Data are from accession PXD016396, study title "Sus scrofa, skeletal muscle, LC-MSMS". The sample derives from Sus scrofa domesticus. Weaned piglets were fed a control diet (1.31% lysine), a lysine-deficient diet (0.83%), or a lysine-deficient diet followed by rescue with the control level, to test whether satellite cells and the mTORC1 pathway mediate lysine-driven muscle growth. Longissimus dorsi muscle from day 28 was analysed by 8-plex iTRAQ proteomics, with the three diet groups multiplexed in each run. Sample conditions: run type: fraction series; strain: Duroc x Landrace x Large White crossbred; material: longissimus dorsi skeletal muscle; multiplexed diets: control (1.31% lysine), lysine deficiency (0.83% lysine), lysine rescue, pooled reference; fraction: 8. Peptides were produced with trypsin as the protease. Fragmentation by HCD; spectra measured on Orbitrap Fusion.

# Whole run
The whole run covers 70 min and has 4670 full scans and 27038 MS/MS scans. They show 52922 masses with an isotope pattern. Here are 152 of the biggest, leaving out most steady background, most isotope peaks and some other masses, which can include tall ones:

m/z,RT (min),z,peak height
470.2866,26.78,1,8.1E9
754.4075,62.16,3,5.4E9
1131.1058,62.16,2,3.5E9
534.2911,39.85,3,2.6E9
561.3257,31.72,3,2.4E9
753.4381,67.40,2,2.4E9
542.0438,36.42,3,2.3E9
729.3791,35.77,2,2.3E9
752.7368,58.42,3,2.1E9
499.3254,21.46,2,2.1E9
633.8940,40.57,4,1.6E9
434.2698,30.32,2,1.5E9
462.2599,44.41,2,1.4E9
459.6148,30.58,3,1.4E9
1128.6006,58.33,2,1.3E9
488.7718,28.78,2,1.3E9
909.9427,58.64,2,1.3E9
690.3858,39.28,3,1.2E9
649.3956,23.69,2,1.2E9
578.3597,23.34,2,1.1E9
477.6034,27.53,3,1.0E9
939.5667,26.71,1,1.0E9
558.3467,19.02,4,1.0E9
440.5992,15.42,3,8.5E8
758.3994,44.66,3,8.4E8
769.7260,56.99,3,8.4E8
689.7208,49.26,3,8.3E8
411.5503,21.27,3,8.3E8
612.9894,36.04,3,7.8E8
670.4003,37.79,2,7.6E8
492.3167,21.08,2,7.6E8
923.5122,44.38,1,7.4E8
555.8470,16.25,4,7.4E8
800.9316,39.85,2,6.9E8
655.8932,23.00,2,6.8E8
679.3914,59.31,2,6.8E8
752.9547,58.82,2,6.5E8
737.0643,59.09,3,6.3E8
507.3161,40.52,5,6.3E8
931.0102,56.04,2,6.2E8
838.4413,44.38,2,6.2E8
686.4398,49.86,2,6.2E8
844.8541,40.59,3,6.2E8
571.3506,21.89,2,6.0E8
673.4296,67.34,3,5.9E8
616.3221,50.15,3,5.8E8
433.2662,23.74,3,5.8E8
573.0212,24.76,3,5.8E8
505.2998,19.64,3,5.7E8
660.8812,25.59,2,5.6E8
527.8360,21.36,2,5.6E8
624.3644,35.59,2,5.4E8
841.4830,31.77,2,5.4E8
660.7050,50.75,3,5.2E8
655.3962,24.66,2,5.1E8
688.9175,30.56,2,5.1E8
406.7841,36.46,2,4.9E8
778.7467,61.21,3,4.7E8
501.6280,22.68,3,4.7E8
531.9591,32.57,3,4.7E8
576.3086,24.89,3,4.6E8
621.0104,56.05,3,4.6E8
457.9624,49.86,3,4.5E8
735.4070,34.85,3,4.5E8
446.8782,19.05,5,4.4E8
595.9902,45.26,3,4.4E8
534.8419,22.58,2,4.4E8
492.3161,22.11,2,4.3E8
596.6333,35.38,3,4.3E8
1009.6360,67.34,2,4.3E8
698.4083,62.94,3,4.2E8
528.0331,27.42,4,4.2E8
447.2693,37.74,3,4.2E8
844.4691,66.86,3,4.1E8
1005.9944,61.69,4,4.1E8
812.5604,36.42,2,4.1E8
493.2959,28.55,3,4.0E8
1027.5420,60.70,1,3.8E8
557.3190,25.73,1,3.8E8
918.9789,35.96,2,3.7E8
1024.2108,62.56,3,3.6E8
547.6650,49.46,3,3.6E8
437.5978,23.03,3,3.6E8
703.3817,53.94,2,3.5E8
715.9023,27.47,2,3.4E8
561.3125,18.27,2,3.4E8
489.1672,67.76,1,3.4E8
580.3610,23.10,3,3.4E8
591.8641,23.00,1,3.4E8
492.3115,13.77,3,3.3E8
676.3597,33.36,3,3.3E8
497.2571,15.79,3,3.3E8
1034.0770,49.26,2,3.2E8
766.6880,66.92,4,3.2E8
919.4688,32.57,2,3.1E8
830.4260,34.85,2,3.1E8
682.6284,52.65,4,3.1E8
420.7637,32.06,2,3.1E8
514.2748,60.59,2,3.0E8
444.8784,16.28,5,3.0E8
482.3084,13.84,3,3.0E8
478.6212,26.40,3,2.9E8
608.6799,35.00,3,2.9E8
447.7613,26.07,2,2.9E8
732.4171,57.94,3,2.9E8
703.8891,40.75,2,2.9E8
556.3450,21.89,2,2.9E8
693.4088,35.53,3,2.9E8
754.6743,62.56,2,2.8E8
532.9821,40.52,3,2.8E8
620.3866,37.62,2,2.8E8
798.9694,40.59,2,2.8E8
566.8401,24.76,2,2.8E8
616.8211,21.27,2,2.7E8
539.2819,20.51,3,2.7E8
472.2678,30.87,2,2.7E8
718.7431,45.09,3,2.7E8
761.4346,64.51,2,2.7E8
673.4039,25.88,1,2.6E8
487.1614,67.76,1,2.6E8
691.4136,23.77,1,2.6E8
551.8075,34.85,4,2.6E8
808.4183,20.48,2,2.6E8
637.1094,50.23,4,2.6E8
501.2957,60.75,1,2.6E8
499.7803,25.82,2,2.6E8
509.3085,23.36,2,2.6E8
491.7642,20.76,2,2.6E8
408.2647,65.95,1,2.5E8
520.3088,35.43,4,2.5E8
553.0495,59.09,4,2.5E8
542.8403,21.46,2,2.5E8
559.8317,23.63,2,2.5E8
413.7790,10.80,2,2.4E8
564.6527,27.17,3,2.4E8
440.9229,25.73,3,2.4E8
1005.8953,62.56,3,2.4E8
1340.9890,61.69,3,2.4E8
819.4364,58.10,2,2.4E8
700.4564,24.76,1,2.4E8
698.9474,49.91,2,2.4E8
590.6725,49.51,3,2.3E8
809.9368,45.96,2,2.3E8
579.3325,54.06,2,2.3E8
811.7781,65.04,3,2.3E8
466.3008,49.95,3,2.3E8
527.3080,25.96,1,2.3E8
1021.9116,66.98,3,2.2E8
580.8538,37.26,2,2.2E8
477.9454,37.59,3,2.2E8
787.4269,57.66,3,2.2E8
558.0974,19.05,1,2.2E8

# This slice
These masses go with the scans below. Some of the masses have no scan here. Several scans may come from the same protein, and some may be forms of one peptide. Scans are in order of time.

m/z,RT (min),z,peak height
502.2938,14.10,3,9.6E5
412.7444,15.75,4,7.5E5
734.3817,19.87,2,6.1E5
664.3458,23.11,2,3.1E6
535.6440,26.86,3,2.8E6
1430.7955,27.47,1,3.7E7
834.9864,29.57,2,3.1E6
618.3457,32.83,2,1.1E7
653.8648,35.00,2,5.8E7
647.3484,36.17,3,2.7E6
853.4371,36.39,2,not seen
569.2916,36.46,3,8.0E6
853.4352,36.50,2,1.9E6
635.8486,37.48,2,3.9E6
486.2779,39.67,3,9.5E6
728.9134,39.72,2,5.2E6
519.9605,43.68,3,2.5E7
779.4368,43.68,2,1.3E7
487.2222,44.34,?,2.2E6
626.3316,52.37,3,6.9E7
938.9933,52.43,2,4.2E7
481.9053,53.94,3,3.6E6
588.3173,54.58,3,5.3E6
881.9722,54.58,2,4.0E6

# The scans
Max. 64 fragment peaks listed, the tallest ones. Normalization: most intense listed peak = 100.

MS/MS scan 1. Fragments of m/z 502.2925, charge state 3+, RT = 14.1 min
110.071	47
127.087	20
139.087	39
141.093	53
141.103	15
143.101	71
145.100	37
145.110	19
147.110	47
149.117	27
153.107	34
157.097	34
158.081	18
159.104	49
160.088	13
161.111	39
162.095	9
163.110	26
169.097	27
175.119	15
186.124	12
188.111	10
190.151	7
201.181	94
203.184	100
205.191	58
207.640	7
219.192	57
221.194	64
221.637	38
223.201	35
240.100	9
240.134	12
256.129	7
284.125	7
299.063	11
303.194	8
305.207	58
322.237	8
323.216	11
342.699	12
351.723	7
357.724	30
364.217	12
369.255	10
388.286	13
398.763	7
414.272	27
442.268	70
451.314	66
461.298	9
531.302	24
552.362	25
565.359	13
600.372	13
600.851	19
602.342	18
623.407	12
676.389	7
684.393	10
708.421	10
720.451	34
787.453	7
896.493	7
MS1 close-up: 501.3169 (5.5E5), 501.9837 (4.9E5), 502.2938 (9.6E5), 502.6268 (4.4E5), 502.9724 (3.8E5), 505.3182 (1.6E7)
Explained peaks: y1 (451.314), y2 (565.359), b1 (442.268), b1 2+ (221.637), b3 (684.393), b3 2+ (342.699), y3-NH3 (676.389), a1 (414.272), immonium H (110.071), intact tag (305.207)
Top hit: [+304.2054]-HLEQQNK[+304.2054]
Estimated confidence: toss-up
Source protein: a variant or close relative of Desmin (DES, P02540), if the peptide is right

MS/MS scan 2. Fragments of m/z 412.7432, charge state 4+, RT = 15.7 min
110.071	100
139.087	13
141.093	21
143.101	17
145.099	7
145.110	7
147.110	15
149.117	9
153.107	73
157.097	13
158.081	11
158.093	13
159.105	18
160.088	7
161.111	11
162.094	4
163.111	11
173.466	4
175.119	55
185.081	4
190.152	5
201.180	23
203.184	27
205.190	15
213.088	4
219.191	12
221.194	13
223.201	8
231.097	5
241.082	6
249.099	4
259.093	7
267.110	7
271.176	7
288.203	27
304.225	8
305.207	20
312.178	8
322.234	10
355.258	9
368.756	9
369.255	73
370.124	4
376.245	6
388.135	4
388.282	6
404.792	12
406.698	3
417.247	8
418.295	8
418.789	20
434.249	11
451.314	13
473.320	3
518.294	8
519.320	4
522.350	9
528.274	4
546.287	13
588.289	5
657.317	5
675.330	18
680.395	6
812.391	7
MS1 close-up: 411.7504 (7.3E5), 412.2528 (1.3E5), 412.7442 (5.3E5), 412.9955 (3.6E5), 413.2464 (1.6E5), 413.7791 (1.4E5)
Explained peaks: y1 (175.119), y2 (288.203), y3 (417.247), y4 (546.287), y5 (675.330), y6 (812.391), y6 2+ (406.698), b1 2+ (369.255), b2 2+ (418.789), y1-NH3 (158.093), y2-NH3 (271.176), y4-H2O (528.274), y5-H2O (657.317), int(EEE-H2O) (370.124), int(EEE) (388.135), immonium H (110.071)
Top hit: [+304.2054]-K[+304.2054]VHEEEIR
Estimated confidence: near certain
Source protein: Desmin (DES, P02540)

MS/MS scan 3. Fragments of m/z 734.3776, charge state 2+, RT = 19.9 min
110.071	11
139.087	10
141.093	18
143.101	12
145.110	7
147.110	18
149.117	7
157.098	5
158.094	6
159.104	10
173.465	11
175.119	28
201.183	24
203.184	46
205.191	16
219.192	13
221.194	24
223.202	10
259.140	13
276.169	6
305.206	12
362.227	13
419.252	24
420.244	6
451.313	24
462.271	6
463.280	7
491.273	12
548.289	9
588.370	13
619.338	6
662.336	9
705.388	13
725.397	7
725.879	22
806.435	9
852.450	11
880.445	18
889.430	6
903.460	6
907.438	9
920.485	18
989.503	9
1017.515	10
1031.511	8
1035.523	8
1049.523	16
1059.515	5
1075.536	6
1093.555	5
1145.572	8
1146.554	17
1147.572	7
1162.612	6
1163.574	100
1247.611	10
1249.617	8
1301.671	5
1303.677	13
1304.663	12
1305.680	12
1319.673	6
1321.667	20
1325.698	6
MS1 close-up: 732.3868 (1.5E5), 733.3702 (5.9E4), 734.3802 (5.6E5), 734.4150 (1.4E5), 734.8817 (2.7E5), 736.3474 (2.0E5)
Explained peaks: y1 (175.119), y2 (276.169), y4 (462.271), y7 (705.388), y8 (806.435), y9 (920.485), y10 (1049.523), b1 (419.252), b2 (548.289), b3 (662.336), b6 (907.438), b8 (1093.555), y1-NH3 (158.094), y2-NH3 (259.140), y9-NH3 (903.460), y10-H2O (1031.511), b6-H2O (889.430), b7-NH3 (989.503), b8-H2O (1075.536), precursor-H2O 2+ (725.397), precursor-NH3 2+ (725.879)
Top hit: [+304.2054]-NENTGSVSVTR
Estimated confidence: very likely
Source protein: Cadherin-13 (CDH13, A0A8D0JU15)

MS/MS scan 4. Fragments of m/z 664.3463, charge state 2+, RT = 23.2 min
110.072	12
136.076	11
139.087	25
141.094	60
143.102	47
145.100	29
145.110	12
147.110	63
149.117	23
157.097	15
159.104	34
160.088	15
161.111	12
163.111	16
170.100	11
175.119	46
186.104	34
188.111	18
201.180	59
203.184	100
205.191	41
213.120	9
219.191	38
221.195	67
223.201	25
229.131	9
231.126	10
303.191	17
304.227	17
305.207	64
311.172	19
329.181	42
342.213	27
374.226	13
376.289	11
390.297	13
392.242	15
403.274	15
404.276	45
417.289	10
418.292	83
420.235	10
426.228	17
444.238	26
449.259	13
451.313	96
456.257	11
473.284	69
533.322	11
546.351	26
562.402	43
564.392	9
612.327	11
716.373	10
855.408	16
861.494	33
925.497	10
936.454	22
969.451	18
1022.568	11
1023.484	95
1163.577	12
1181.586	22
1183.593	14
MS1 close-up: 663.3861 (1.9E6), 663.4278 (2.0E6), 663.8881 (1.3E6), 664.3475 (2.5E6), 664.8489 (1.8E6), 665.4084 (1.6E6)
Explained peaks: y1 (175.119), y4 (473.284), y6 (716.373), y8 (936.454), b1 (392.242), b2 (449.259), b3 (612.327), b5 (855.408), b6 (969.451), y2-NH3 (229.131), y3-NH3 (342.213), y4-NH3 (456.257), immonium Y (136.076)
Top hit: [+304.2054]-SGYQDNIAR
Estimated confidence: near certain
Source protein: Desmin (DES, P02540)

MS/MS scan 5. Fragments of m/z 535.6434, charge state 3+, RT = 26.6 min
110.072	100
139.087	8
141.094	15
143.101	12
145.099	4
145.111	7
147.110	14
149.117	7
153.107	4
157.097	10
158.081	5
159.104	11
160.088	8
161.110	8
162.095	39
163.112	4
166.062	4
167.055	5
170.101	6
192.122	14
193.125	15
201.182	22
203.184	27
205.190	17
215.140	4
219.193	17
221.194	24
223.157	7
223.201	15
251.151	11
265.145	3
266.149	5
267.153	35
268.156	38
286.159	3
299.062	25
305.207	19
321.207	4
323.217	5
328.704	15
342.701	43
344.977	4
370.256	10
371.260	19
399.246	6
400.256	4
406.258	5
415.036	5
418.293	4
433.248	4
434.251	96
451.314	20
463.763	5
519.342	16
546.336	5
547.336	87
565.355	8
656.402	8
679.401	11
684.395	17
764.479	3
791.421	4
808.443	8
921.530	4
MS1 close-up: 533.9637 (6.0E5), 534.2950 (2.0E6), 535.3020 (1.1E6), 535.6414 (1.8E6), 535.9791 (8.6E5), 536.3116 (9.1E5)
Explained peaks: y1 (451.314), y2 (565.355), y3 (679.401), y4 (808.443), y5 (921.530), b1 (434.251), b2 (547.336), b3 (684.395), b3 2+ (342.701), b4 2+ (399.246), b5 2+ (463.763), y4-NH3 (791.421), a1 (406.258), a2 (519.342), a3 (656.402), int(IH) (251.151), immonium H (110.072)
Top hit: [+304.2054]-EIHLENNK[+304.2054]
Estimated confidence: near certain
Source protein: Asporin (ASPN, A0A8D1VZA0)

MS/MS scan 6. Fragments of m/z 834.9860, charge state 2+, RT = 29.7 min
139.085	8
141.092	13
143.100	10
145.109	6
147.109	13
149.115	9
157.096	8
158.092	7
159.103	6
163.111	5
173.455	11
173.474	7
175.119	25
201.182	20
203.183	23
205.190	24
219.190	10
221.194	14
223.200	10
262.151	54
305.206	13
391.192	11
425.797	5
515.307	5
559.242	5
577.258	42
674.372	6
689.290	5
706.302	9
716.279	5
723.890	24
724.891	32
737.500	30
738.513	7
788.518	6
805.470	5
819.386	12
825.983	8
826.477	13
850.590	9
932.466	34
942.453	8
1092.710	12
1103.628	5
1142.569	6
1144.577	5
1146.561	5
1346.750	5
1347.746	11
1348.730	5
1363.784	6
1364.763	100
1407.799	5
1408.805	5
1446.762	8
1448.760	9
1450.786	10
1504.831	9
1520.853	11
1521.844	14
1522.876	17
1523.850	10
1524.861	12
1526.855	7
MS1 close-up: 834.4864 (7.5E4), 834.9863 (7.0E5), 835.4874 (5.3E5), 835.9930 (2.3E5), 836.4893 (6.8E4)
Explained peaks: y1 (175.119), y2 (262.151), y3 (391.192), y5 (577.258), y6 (706.302), y7 (819.386), y8 (932.466), b1 (737.500), b2 (850.590), b4 (1092.710), y1-NH3 (158.092), y5-H2O (559.242), precursor-H2O 2+ (825.983), precursor-NH3 2+ (826.477)
Top hit: [+304.2054]-K[+304.2054]LLEGEESR
Estimated confidence: near certain
Source protein: Desmin (DES, P02540) (or a close relative)

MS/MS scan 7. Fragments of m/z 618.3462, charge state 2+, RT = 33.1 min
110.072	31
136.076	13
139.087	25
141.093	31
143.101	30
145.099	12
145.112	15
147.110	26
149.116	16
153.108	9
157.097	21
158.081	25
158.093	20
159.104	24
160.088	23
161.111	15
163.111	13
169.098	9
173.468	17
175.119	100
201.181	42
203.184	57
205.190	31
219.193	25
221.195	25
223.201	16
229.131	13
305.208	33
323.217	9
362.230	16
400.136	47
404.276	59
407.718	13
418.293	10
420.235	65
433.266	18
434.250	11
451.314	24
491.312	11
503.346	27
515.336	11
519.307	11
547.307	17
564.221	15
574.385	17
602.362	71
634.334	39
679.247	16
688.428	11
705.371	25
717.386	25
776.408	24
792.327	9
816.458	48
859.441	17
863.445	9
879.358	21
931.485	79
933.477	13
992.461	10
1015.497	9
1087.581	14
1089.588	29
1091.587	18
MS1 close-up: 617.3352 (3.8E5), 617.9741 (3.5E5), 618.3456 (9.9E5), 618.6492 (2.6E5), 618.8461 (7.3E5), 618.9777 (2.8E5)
Explained peaks: y1 (175.119), y6 (602.362), y7 (717.386), y8 (816.458), b1 (420.235), b2 (519.307), b3 (634.334), b4 (705.371), b5 (776.408), y1-NH3 (158.093), y2-NH3 (229.131), b6-H2O (859.441), a2 (491.312)
Top hit: [+304.2054]-DVDAATLAR
Estimated confidence: near certain
Source protein: Desmin (DES, P02540)

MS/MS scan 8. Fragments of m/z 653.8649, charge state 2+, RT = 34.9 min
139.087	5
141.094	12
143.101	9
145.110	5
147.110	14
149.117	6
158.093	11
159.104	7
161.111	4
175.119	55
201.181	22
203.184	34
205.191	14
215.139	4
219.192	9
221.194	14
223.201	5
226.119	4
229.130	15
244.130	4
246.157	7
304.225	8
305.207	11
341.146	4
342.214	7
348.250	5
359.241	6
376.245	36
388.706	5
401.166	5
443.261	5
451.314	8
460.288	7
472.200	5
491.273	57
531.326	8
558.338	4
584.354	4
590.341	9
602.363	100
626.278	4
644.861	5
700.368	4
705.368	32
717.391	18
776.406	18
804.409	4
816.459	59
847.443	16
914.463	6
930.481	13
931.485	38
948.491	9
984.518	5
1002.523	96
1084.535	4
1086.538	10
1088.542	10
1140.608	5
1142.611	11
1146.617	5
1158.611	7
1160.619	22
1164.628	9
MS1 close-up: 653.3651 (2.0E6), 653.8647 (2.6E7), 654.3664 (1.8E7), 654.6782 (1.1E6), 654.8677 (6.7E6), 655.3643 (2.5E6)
Compared with scan 7, the neutral mass is about 71.04 Da heavier. Recurring here: that scan's y1, y6, y7 and y8. Shifted by that mass: that scan's b1 to 491.273 (b2 here), b2 to 590.341 (b3 here), b3 to 705.368 (b4 here), b4 to 776.406 (b5 here), b5 to 847.443 (b6 here).
Explained peaks: y1 (175.119), y2 (246.157), y3 (359.241), y4 (460.288), y5 (531.326), y6 (602.363), y7 (717.391), y8 (816.459), y9 (931.485), b1 (376.245), b2 (491.273), b3 (590.341), b4 (705.368), b5 (776.406), b6 (847.443), b7 (948.491), y1-NH3 (158.093), y2-NH3 (229.130), y3-NH3 (342.214), y4-NH3 (443.261), y6-H2O (584.354), y7-NH3 (700.368), y9-NH3 (914.463), b7-H2O (930.481), a1 (348.250), precursor-H2O 2+ (644.861), int(TL) (215.139), int(AAT-H2O) (226.119), int(AAT) (244.130), int(DVDA) (401.166)
Top hit: [+304.2054]-ADVDAATLAR
Estimated confidence: near certain
Source protein: Desmin (DES, P02540)

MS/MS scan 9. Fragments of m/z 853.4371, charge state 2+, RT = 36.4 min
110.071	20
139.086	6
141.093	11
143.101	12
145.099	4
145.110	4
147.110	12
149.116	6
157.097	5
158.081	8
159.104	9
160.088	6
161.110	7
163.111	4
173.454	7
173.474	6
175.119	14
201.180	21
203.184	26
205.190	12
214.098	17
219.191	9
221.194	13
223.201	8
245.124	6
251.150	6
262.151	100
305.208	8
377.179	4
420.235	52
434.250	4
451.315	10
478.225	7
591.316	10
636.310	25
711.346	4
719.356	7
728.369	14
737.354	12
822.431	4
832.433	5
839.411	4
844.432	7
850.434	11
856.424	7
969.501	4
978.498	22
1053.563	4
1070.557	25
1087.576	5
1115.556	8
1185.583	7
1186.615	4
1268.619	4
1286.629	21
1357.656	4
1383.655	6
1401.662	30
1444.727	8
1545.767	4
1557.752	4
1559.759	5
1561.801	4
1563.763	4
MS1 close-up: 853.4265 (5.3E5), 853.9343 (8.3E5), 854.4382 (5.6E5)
Explained peaks: y1 (175.119), y2 (262.151), y3 (377.179), y4 (478.225), y5 (591.316), y6 (728.369), y7 (856.424), y8 (969.501), y9 (1070.557), y10 (1185.583), y11 (1286.629), b1 (420.235), b3 (636.310), b4 (737.354), b5 (850.434), b6 (978.498), b7 (1115.556), b10 (1444.727), y2-NH3 (245.124), y6-NH3 (711.346), y7-NH3 (839.411), y11-H2O (1268.619), b4-H2O (719.356), b5-H2O (832.433), precursor-H2O 2+ (844.432), int(HL) (251.150), immonium H (110.071)
Top hit: [+304.2054]-DTDTLQHLTDSR
Estimated confidence: near certain
Source protein: Carnitine O-palmitoyltransferase 1, muscle isoform (CPT1B, Q8HY46)

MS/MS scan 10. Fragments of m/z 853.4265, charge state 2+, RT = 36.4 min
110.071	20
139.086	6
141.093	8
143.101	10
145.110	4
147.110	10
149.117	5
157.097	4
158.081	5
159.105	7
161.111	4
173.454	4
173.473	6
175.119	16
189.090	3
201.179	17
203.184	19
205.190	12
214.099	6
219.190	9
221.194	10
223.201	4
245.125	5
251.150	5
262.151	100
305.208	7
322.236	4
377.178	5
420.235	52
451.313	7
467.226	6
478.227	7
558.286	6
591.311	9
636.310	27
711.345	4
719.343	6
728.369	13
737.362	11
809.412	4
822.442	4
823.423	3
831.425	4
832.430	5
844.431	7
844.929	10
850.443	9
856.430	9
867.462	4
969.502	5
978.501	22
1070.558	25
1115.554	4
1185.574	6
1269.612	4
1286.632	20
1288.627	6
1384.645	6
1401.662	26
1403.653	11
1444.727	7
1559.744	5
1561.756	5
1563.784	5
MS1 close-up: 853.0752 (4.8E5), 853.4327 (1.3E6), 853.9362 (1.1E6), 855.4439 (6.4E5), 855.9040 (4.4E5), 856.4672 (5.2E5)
Same precursor as scan 9 and at about the same time. Shared peaks include that scan's y4, y5, y6, y7, y8, y9, y10 and y11.
Explained peaks: y1 (175.119), y2 (262.151), y3 (377.178), y4 (478.227), y5 (591.311), y6 (728.369), y7 (856.430), y8 (969.502), y9 (1070.558), y10 (1185.574), y11 (1286.632), b1 (420.235), b3 (636.310), b4 (737.362), b5 (850.443), b6 (978.501), b7 (1115.554), b7 2+ (558.286), b10 (1444.727), y2-NH3 (245.125), y6-NH3 (711.345), y11-NH3 (1269.612), b4-H2O (719.343), b5-H2O (832.430), precursor-H2O 2+ (844.431), precursor-NH3 2+ (844.929), int(HL) (251.150), int(HLTD) (467.226), immonium H (110.071)
Top hit: [+304.2054]-DTDTLQHLTDSR
Estimated confidence: near certain
Source protein: Carnitine O-palmitoyltransferase 1, muscle isoform (CPT1B, Q8HY46)

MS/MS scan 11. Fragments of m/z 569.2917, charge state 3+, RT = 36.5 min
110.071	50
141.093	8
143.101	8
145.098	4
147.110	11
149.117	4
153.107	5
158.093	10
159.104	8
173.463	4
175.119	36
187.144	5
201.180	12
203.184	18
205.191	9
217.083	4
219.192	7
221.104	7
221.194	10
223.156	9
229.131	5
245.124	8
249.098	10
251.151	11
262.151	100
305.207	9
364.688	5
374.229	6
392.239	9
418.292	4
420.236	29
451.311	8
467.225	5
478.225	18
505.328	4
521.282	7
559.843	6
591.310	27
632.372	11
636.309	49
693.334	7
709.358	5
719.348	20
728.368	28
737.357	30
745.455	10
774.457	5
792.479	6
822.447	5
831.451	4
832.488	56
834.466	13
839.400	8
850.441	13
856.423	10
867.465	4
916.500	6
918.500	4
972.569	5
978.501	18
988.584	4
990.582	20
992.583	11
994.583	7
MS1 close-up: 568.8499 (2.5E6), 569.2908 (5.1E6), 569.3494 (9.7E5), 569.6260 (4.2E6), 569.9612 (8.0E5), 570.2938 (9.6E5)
The same neutral mass as scan 9, at another charge and at about the same time. Recurring here: that scan's b5, b6, y1, y2, y4, y5, y6 and y7.
Explained peaks: y1 (175.119), y2 (262.151), y4 (478.225), y5 (591.310), y6 (728.368), y6 2+ (364.688), y7 (856.423), b1 (420.236), b2 (521.282), b3 (636.309), b4 (737.357), b5 (850.441), b6 (978.501), y1-NH3 (158.093), y2-NH3 (245.124), y7-NH3 (839.400), b4-H2O (719.348), a1 (392.239), a5 (822.447), int(TD) (217.083), int(HL-CO) (223.156), int(HL) (251.151), int(HLTD) (467.225), immonium H (110.071)
Top hit: [+304.2054]-DTDTLQHLTDSR
Estimated confidence: near certain
Source protein: Carnitine O-palmitoyltransferase 1, muscle isoform (CPT1B, Q8HY46)

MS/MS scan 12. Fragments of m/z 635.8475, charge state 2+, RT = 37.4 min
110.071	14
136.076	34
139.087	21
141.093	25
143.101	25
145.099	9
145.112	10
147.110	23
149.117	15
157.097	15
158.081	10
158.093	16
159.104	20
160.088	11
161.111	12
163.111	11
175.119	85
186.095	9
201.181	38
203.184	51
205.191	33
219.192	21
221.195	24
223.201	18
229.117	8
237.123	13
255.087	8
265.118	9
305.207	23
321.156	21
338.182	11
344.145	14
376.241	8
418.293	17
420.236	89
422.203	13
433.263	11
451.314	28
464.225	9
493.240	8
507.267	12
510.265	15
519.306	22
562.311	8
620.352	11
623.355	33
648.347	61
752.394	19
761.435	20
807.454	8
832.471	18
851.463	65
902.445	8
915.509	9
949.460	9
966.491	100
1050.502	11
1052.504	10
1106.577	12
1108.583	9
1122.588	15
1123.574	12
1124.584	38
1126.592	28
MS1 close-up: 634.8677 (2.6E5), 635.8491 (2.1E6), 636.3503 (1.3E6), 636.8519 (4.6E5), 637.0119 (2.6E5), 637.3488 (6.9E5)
Explained peaks: y1 (175.119), y2 (338.182), y4 (510.265), y5 (623.355), y6 (752.394), y7 (851.463), b1 (420.236), b2 (519.306), b3 (648.347), b4 (761.435), b5 (832.471), y1-NH3 (158.093), y2-NH3 (321.156), y3-NH3 (422.203), y4-NH3 (493.240), b6-H2O (915.509), a3 (620.352), immonium Y (136.076)
Top hit: [+304.2054]-DVEIATYR
Estimated confidence: near certain
Source protein: Desmin (DES, P02540)

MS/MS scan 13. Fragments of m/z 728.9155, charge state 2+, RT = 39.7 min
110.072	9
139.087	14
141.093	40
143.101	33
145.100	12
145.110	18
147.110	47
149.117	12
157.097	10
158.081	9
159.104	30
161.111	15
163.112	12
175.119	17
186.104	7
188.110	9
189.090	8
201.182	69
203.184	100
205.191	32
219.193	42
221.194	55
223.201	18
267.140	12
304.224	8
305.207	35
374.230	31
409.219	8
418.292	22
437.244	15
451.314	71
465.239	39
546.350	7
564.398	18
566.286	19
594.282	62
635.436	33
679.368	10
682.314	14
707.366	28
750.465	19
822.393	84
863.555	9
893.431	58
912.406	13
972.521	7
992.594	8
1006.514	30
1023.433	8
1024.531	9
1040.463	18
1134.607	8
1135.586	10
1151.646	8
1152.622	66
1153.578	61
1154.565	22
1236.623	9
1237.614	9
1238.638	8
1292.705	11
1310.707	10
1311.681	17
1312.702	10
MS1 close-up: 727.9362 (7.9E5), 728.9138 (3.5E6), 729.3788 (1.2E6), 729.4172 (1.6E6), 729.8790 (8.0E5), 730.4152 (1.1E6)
Explained peaks: y1 (451.314), y2 (564.398), y3 (635.436), y4 (750.465), y5 (863.555), y6 (992.594), b1 (465.239), b2 (594.282), b3 (707.366), b4 (822.393), b5 (893.431), b6 (1006.514), a1 (437.244), a2 (566.286), a3 (679.368)
Top hit: [+304.2054]-C[+57.0215]EIDALK[+304.2054]
Estimated confidence: near certain
Source protein: Desmin (DES, P02540)

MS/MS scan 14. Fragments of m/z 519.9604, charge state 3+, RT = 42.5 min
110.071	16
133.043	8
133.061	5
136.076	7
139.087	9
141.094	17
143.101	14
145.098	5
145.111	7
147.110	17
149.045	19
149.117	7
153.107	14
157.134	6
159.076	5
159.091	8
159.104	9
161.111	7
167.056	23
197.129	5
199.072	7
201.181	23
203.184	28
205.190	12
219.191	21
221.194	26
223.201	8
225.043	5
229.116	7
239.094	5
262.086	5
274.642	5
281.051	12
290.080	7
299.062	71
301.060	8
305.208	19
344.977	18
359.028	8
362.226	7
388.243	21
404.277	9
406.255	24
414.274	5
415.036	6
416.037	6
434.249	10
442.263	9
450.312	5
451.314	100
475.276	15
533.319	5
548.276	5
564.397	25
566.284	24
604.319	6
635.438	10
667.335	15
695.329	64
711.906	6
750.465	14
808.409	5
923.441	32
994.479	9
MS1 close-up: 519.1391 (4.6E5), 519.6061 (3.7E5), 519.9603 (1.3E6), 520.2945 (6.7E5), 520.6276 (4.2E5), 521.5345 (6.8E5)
Against scan 13, this peptide measures about 101.04 Da heavier. Shared peaks include that scan's y1, y2, y3 and y4. Shifted by that mass: scan 13's b1 to 566.284 (b2 here), b2 to 695.329 (b3 here), b3 to 808.409 (b4 here), b4 to 923.441 (b5 here), b5 to 994.479 (b6 here).
Explained peaks: y1 (451.314), y2 (564.397), y3 (635.438), y4 (750.465), b1 (406.255), b2 (566.284), b3 (695.329), b4 (808.409), b5 (923.441), b6 (994.479), b2-H2O (548.276), a3 (667.335), immonium C(cam) (133.043), intact tag (305.208)
Top hit: [+304.2054]-TC[+57.0215]EIDALK[+304.2054]
Estimated confidence: near certain
Source protein: Desmin (DES, P02540)

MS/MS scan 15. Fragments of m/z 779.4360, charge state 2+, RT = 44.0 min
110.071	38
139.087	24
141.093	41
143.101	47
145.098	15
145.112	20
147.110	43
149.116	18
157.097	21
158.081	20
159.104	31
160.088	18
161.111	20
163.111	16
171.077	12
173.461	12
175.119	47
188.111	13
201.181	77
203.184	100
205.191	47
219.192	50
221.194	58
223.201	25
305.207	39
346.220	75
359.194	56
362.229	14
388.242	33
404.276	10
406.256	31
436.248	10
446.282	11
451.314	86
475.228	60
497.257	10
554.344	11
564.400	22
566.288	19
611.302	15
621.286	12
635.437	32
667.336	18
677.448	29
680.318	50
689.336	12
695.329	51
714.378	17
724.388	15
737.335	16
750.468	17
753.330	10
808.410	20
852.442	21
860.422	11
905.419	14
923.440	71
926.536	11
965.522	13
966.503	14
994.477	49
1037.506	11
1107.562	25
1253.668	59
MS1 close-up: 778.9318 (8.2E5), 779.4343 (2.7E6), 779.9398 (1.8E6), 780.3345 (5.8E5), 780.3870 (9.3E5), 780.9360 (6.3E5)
Same neutral mass as scan 14, at another charge. The peaks in common include that scan's b3, b4, b5, b6, y1, y2, y3 and y4.
Explained peaks: y1 (451.314), y2 (564.400), y3 (635.437), y4 (750.468), b1 (406.256), b2 (566.288), b3 (695.329), b4 (808.410), b5 (923.440), b6 (994.477), b7 (1107.562), b5-H2O (905.419), a3 (667.336)
Top hit: [+304.2054]-TC[+57.0215]EIDALK[+304.2054]
Estimated confidence: near certain
Source protein: Desmin (DES, P02540)

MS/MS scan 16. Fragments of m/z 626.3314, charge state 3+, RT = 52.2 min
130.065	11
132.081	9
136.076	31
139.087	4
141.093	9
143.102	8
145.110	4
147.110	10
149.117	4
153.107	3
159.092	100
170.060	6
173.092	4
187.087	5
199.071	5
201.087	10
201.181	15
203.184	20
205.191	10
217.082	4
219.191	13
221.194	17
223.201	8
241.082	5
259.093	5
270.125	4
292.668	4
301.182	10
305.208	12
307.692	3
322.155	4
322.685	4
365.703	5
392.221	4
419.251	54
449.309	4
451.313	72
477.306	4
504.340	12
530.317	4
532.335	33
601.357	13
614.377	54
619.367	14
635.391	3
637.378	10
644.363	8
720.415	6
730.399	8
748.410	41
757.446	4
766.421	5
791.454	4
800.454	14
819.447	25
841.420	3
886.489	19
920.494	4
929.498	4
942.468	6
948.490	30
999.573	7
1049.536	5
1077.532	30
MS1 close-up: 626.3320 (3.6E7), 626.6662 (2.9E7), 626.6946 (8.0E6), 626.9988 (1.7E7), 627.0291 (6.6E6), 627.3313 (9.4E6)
Explained peaks: y1 (451.313), y2 (614.377), y2 2+ (307.692), y3 (800.454), y4 (929.498), b1 (419.251), b2 (532.335), b3 (619.367), b4 (748.410), b5 (819.447), b6 (948.490), b7 (1077.532), y3-NH3 2+ (392.221), b3-H2O (601.357), b4-H2O (730.399), a2 (504.340), a4 (720.415), a5 (791.454), a6 (920.494), a7 (1049.536), int(EA-CO) (173.092), int(SE-H2O) (199.071), int(EA) (201.087), int(SE) (217.082), int(EE-H2O) (241.082), int(EE) (259.093), immonium Y (136.076), immonium W (159.092)
Top hit: [+304.2054]-NISEAEEWYK[+304.2054]
Estimated confidence: near certain
Source protein: Desmin (DES, P02540)

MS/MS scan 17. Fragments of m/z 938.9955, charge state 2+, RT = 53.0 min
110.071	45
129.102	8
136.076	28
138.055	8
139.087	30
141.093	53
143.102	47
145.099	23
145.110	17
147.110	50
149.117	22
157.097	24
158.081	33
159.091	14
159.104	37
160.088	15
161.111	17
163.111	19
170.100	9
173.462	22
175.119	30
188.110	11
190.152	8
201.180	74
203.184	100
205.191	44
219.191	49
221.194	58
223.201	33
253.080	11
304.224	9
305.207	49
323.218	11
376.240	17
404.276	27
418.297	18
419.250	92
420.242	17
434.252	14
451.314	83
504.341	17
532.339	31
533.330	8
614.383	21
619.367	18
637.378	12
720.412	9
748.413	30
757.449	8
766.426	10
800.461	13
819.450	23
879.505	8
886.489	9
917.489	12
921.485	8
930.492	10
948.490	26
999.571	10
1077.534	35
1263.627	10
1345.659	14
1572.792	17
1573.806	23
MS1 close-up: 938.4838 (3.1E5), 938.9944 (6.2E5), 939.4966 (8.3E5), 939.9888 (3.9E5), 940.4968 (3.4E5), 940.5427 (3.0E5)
Same neutral mass as scan 16, at another charge. Shared peaks include that scan's b3, b4, b5, b6, b7, y1, y2 and y3.
Explained peaks: y1 (451.314), y2 (614.383), y3 (800.461), y8 (1345.659), b1 (419.250), b2 (532.339), b3 (619.367), b4 (748.413), b5 (819.450), b6 (948.490), b7 (1077.534), b8 (1263.627), a2 (504.341), precursor-NH3 2+ (930.492), immonium Y (136.076), immonium W (159.091)
Top hit: [+304.2054]-NISEAEEWYK[+304.2054]
Estimated confidence: near certain
Source protein: Desmin (DES, P02540)

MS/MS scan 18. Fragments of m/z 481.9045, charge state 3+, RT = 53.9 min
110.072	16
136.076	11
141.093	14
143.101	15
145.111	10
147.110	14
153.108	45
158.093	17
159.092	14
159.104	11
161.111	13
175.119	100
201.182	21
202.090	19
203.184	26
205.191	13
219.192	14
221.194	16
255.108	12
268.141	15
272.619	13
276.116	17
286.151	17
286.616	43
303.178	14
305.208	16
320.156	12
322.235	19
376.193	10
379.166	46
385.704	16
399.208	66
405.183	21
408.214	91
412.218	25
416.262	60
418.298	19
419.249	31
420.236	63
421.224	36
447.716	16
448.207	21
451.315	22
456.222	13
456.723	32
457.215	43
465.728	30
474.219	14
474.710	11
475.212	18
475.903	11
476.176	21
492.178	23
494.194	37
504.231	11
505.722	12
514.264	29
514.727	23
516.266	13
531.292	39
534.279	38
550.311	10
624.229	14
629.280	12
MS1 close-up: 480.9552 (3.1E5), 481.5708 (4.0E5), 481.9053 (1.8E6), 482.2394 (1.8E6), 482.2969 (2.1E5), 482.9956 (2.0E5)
Explained peaks: y1 (175.119), y2 (303.178), y3 (416.262), y4 (531.292), b1 (420.236), b2 (534.279), y1-NH3 (158.093), y2-NH3 (286.151), y4-NH3 (514.264), y8-NH3 2+ (504.231), b2-H2O (516.266), precursor-H2O 3+ (475.903), int(NLLD[+37.9469]) (494.194)
Top hit: [+304.2054]-DNLLDDLQR, carrying a calcium ion in place of two protons (+37.947 Da) at an undetermined site
Estimated confidence: very likely
Source protein: Desmin (DES, P02540)

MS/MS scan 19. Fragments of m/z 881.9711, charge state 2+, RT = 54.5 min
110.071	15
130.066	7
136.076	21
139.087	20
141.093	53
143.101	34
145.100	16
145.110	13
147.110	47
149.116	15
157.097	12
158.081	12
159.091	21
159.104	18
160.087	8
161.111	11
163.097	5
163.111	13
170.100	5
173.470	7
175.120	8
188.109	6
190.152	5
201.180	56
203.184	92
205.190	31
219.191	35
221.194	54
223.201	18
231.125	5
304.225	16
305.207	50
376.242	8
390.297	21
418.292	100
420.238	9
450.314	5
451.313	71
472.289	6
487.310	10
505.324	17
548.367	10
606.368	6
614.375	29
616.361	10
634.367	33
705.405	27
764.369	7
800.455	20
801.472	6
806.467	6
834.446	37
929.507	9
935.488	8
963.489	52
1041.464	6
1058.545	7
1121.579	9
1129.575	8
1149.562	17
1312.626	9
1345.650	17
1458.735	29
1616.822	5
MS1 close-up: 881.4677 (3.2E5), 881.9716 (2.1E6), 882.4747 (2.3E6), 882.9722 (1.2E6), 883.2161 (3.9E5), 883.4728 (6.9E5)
Against scan 16, the neutral mass is about 114.04 Da lighter. Recurring here: scan 16's y1, y2, y3 and y4. Moved by the same mass: scan 16's b2 to 418.292 (b1 here), b3 to 505.324 (b2 here), b4 to 634.367 (b3 here), b5 to 705.405 (b4 here), b6 to 834.446 (b5 here).
Explained peaks: y1 (451.313), y2 (614.375), y3 (800.455), y4 (929.507), y5 (1058.545), y6 (1129.575), y8 (1345.650), b1 (418.292), b2 (505.324), b3 (634.367), b4 (705.405), b5 (834.446), b6 (963.489), b7 (1149.562), b8 (1312.626), b2-H2O (487.310), b3-H2O (616.361), a1 (390.297), a3 (606.368), a6 (935.488), immonium Y (136.076), immonium W (159.091)
Top hit: [+304.2054]-ISEAEEWYK[+304.2054]
Estimated confidence: near certain
Source protein: Desmin (DES, P02540)

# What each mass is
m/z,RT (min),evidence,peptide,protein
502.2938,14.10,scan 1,[+304.2054]-HLEQQNK[+304.2054] (uncertain),"a variant or close relative of DES, if the peptide is right"
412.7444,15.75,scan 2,[+304.2054]-K[+304.2054]VHEEEIR,DES
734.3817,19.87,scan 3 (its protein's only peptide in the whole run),[+304.2054]-NENTGSVSVTR,CDH13 (rests on one peptide)
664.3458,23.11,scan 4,[+304.2054]-SGYQDNIAR,DES
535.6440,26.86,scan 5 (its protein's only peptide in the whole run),[+304.2054]-EIHLENNK[+304.2054],ASPN (rests on one peptide)
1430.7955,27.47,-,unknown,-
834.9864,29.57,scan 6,[+304.2054]-K[+304.2054]LLEGEESR,DES (or a close relative)
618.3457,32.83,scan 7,[+304.2054]-DVDAATLAR,DES
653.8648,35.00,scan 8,[+304.2054]-ADVDAATLAR,DES
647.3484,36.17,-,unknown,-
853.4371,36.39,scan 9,[+304.2054]-DTDTLQHLTDSR,CPT1B
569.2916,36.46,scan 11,[+304.2054]-DTDTLQHLTDSR,CPT1B
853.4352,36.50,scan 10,[+304.2054]-DTDTLQHLTDSR,CPT1B
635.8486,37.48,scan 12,[+304.2054]-DVEIATYR,DES
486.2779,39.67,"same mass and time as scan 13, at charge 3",[+304.2054]-C[+57.0215]EIDALK[+304.2054],DES
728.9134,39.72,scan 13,[+304.2054]-C[+57.0215]EIDALK[+304.2054],DES
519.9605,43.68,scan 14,[+304.2054]-TC[+57.0215]EIDALK[+304.2054],DES
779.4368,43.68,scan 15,[+304.2054]-TC[+57.0215]EIDALK[+304.2054],DES
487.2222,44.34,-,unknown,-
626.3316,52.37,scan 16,[+304.2054]-NISEAEEWYK[+304.2054],DES
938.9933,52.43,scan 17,[+304.2054]-NISEAEEWYK[+304.2054],DES
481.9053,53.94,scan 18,[+304.2054]-DNLLDDLQR + a calcium ion in place of two protons (+37.947 Da) (site open),DES
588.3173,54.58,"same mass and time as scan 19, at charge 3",[+304.2054]-ISEAEEWYK[+304.2054],DES
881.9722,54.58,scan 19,[+304.2054]-ISEAEEWYK[+304.2054],DES

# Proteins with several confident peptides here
- Scans 2, 4, 6, 7, 8, 12, 13, 14, 15, 16, 17, 18 and 19: 11 peptides of Desmin (DES, P02540). These scans cover residues 182-190, 214-223, 242-249, 289-298, 333-340, 362-370 and 400-416 of its 471 residues. 1 of the peptides could also come from a close relative. Scan 1 may belong here too.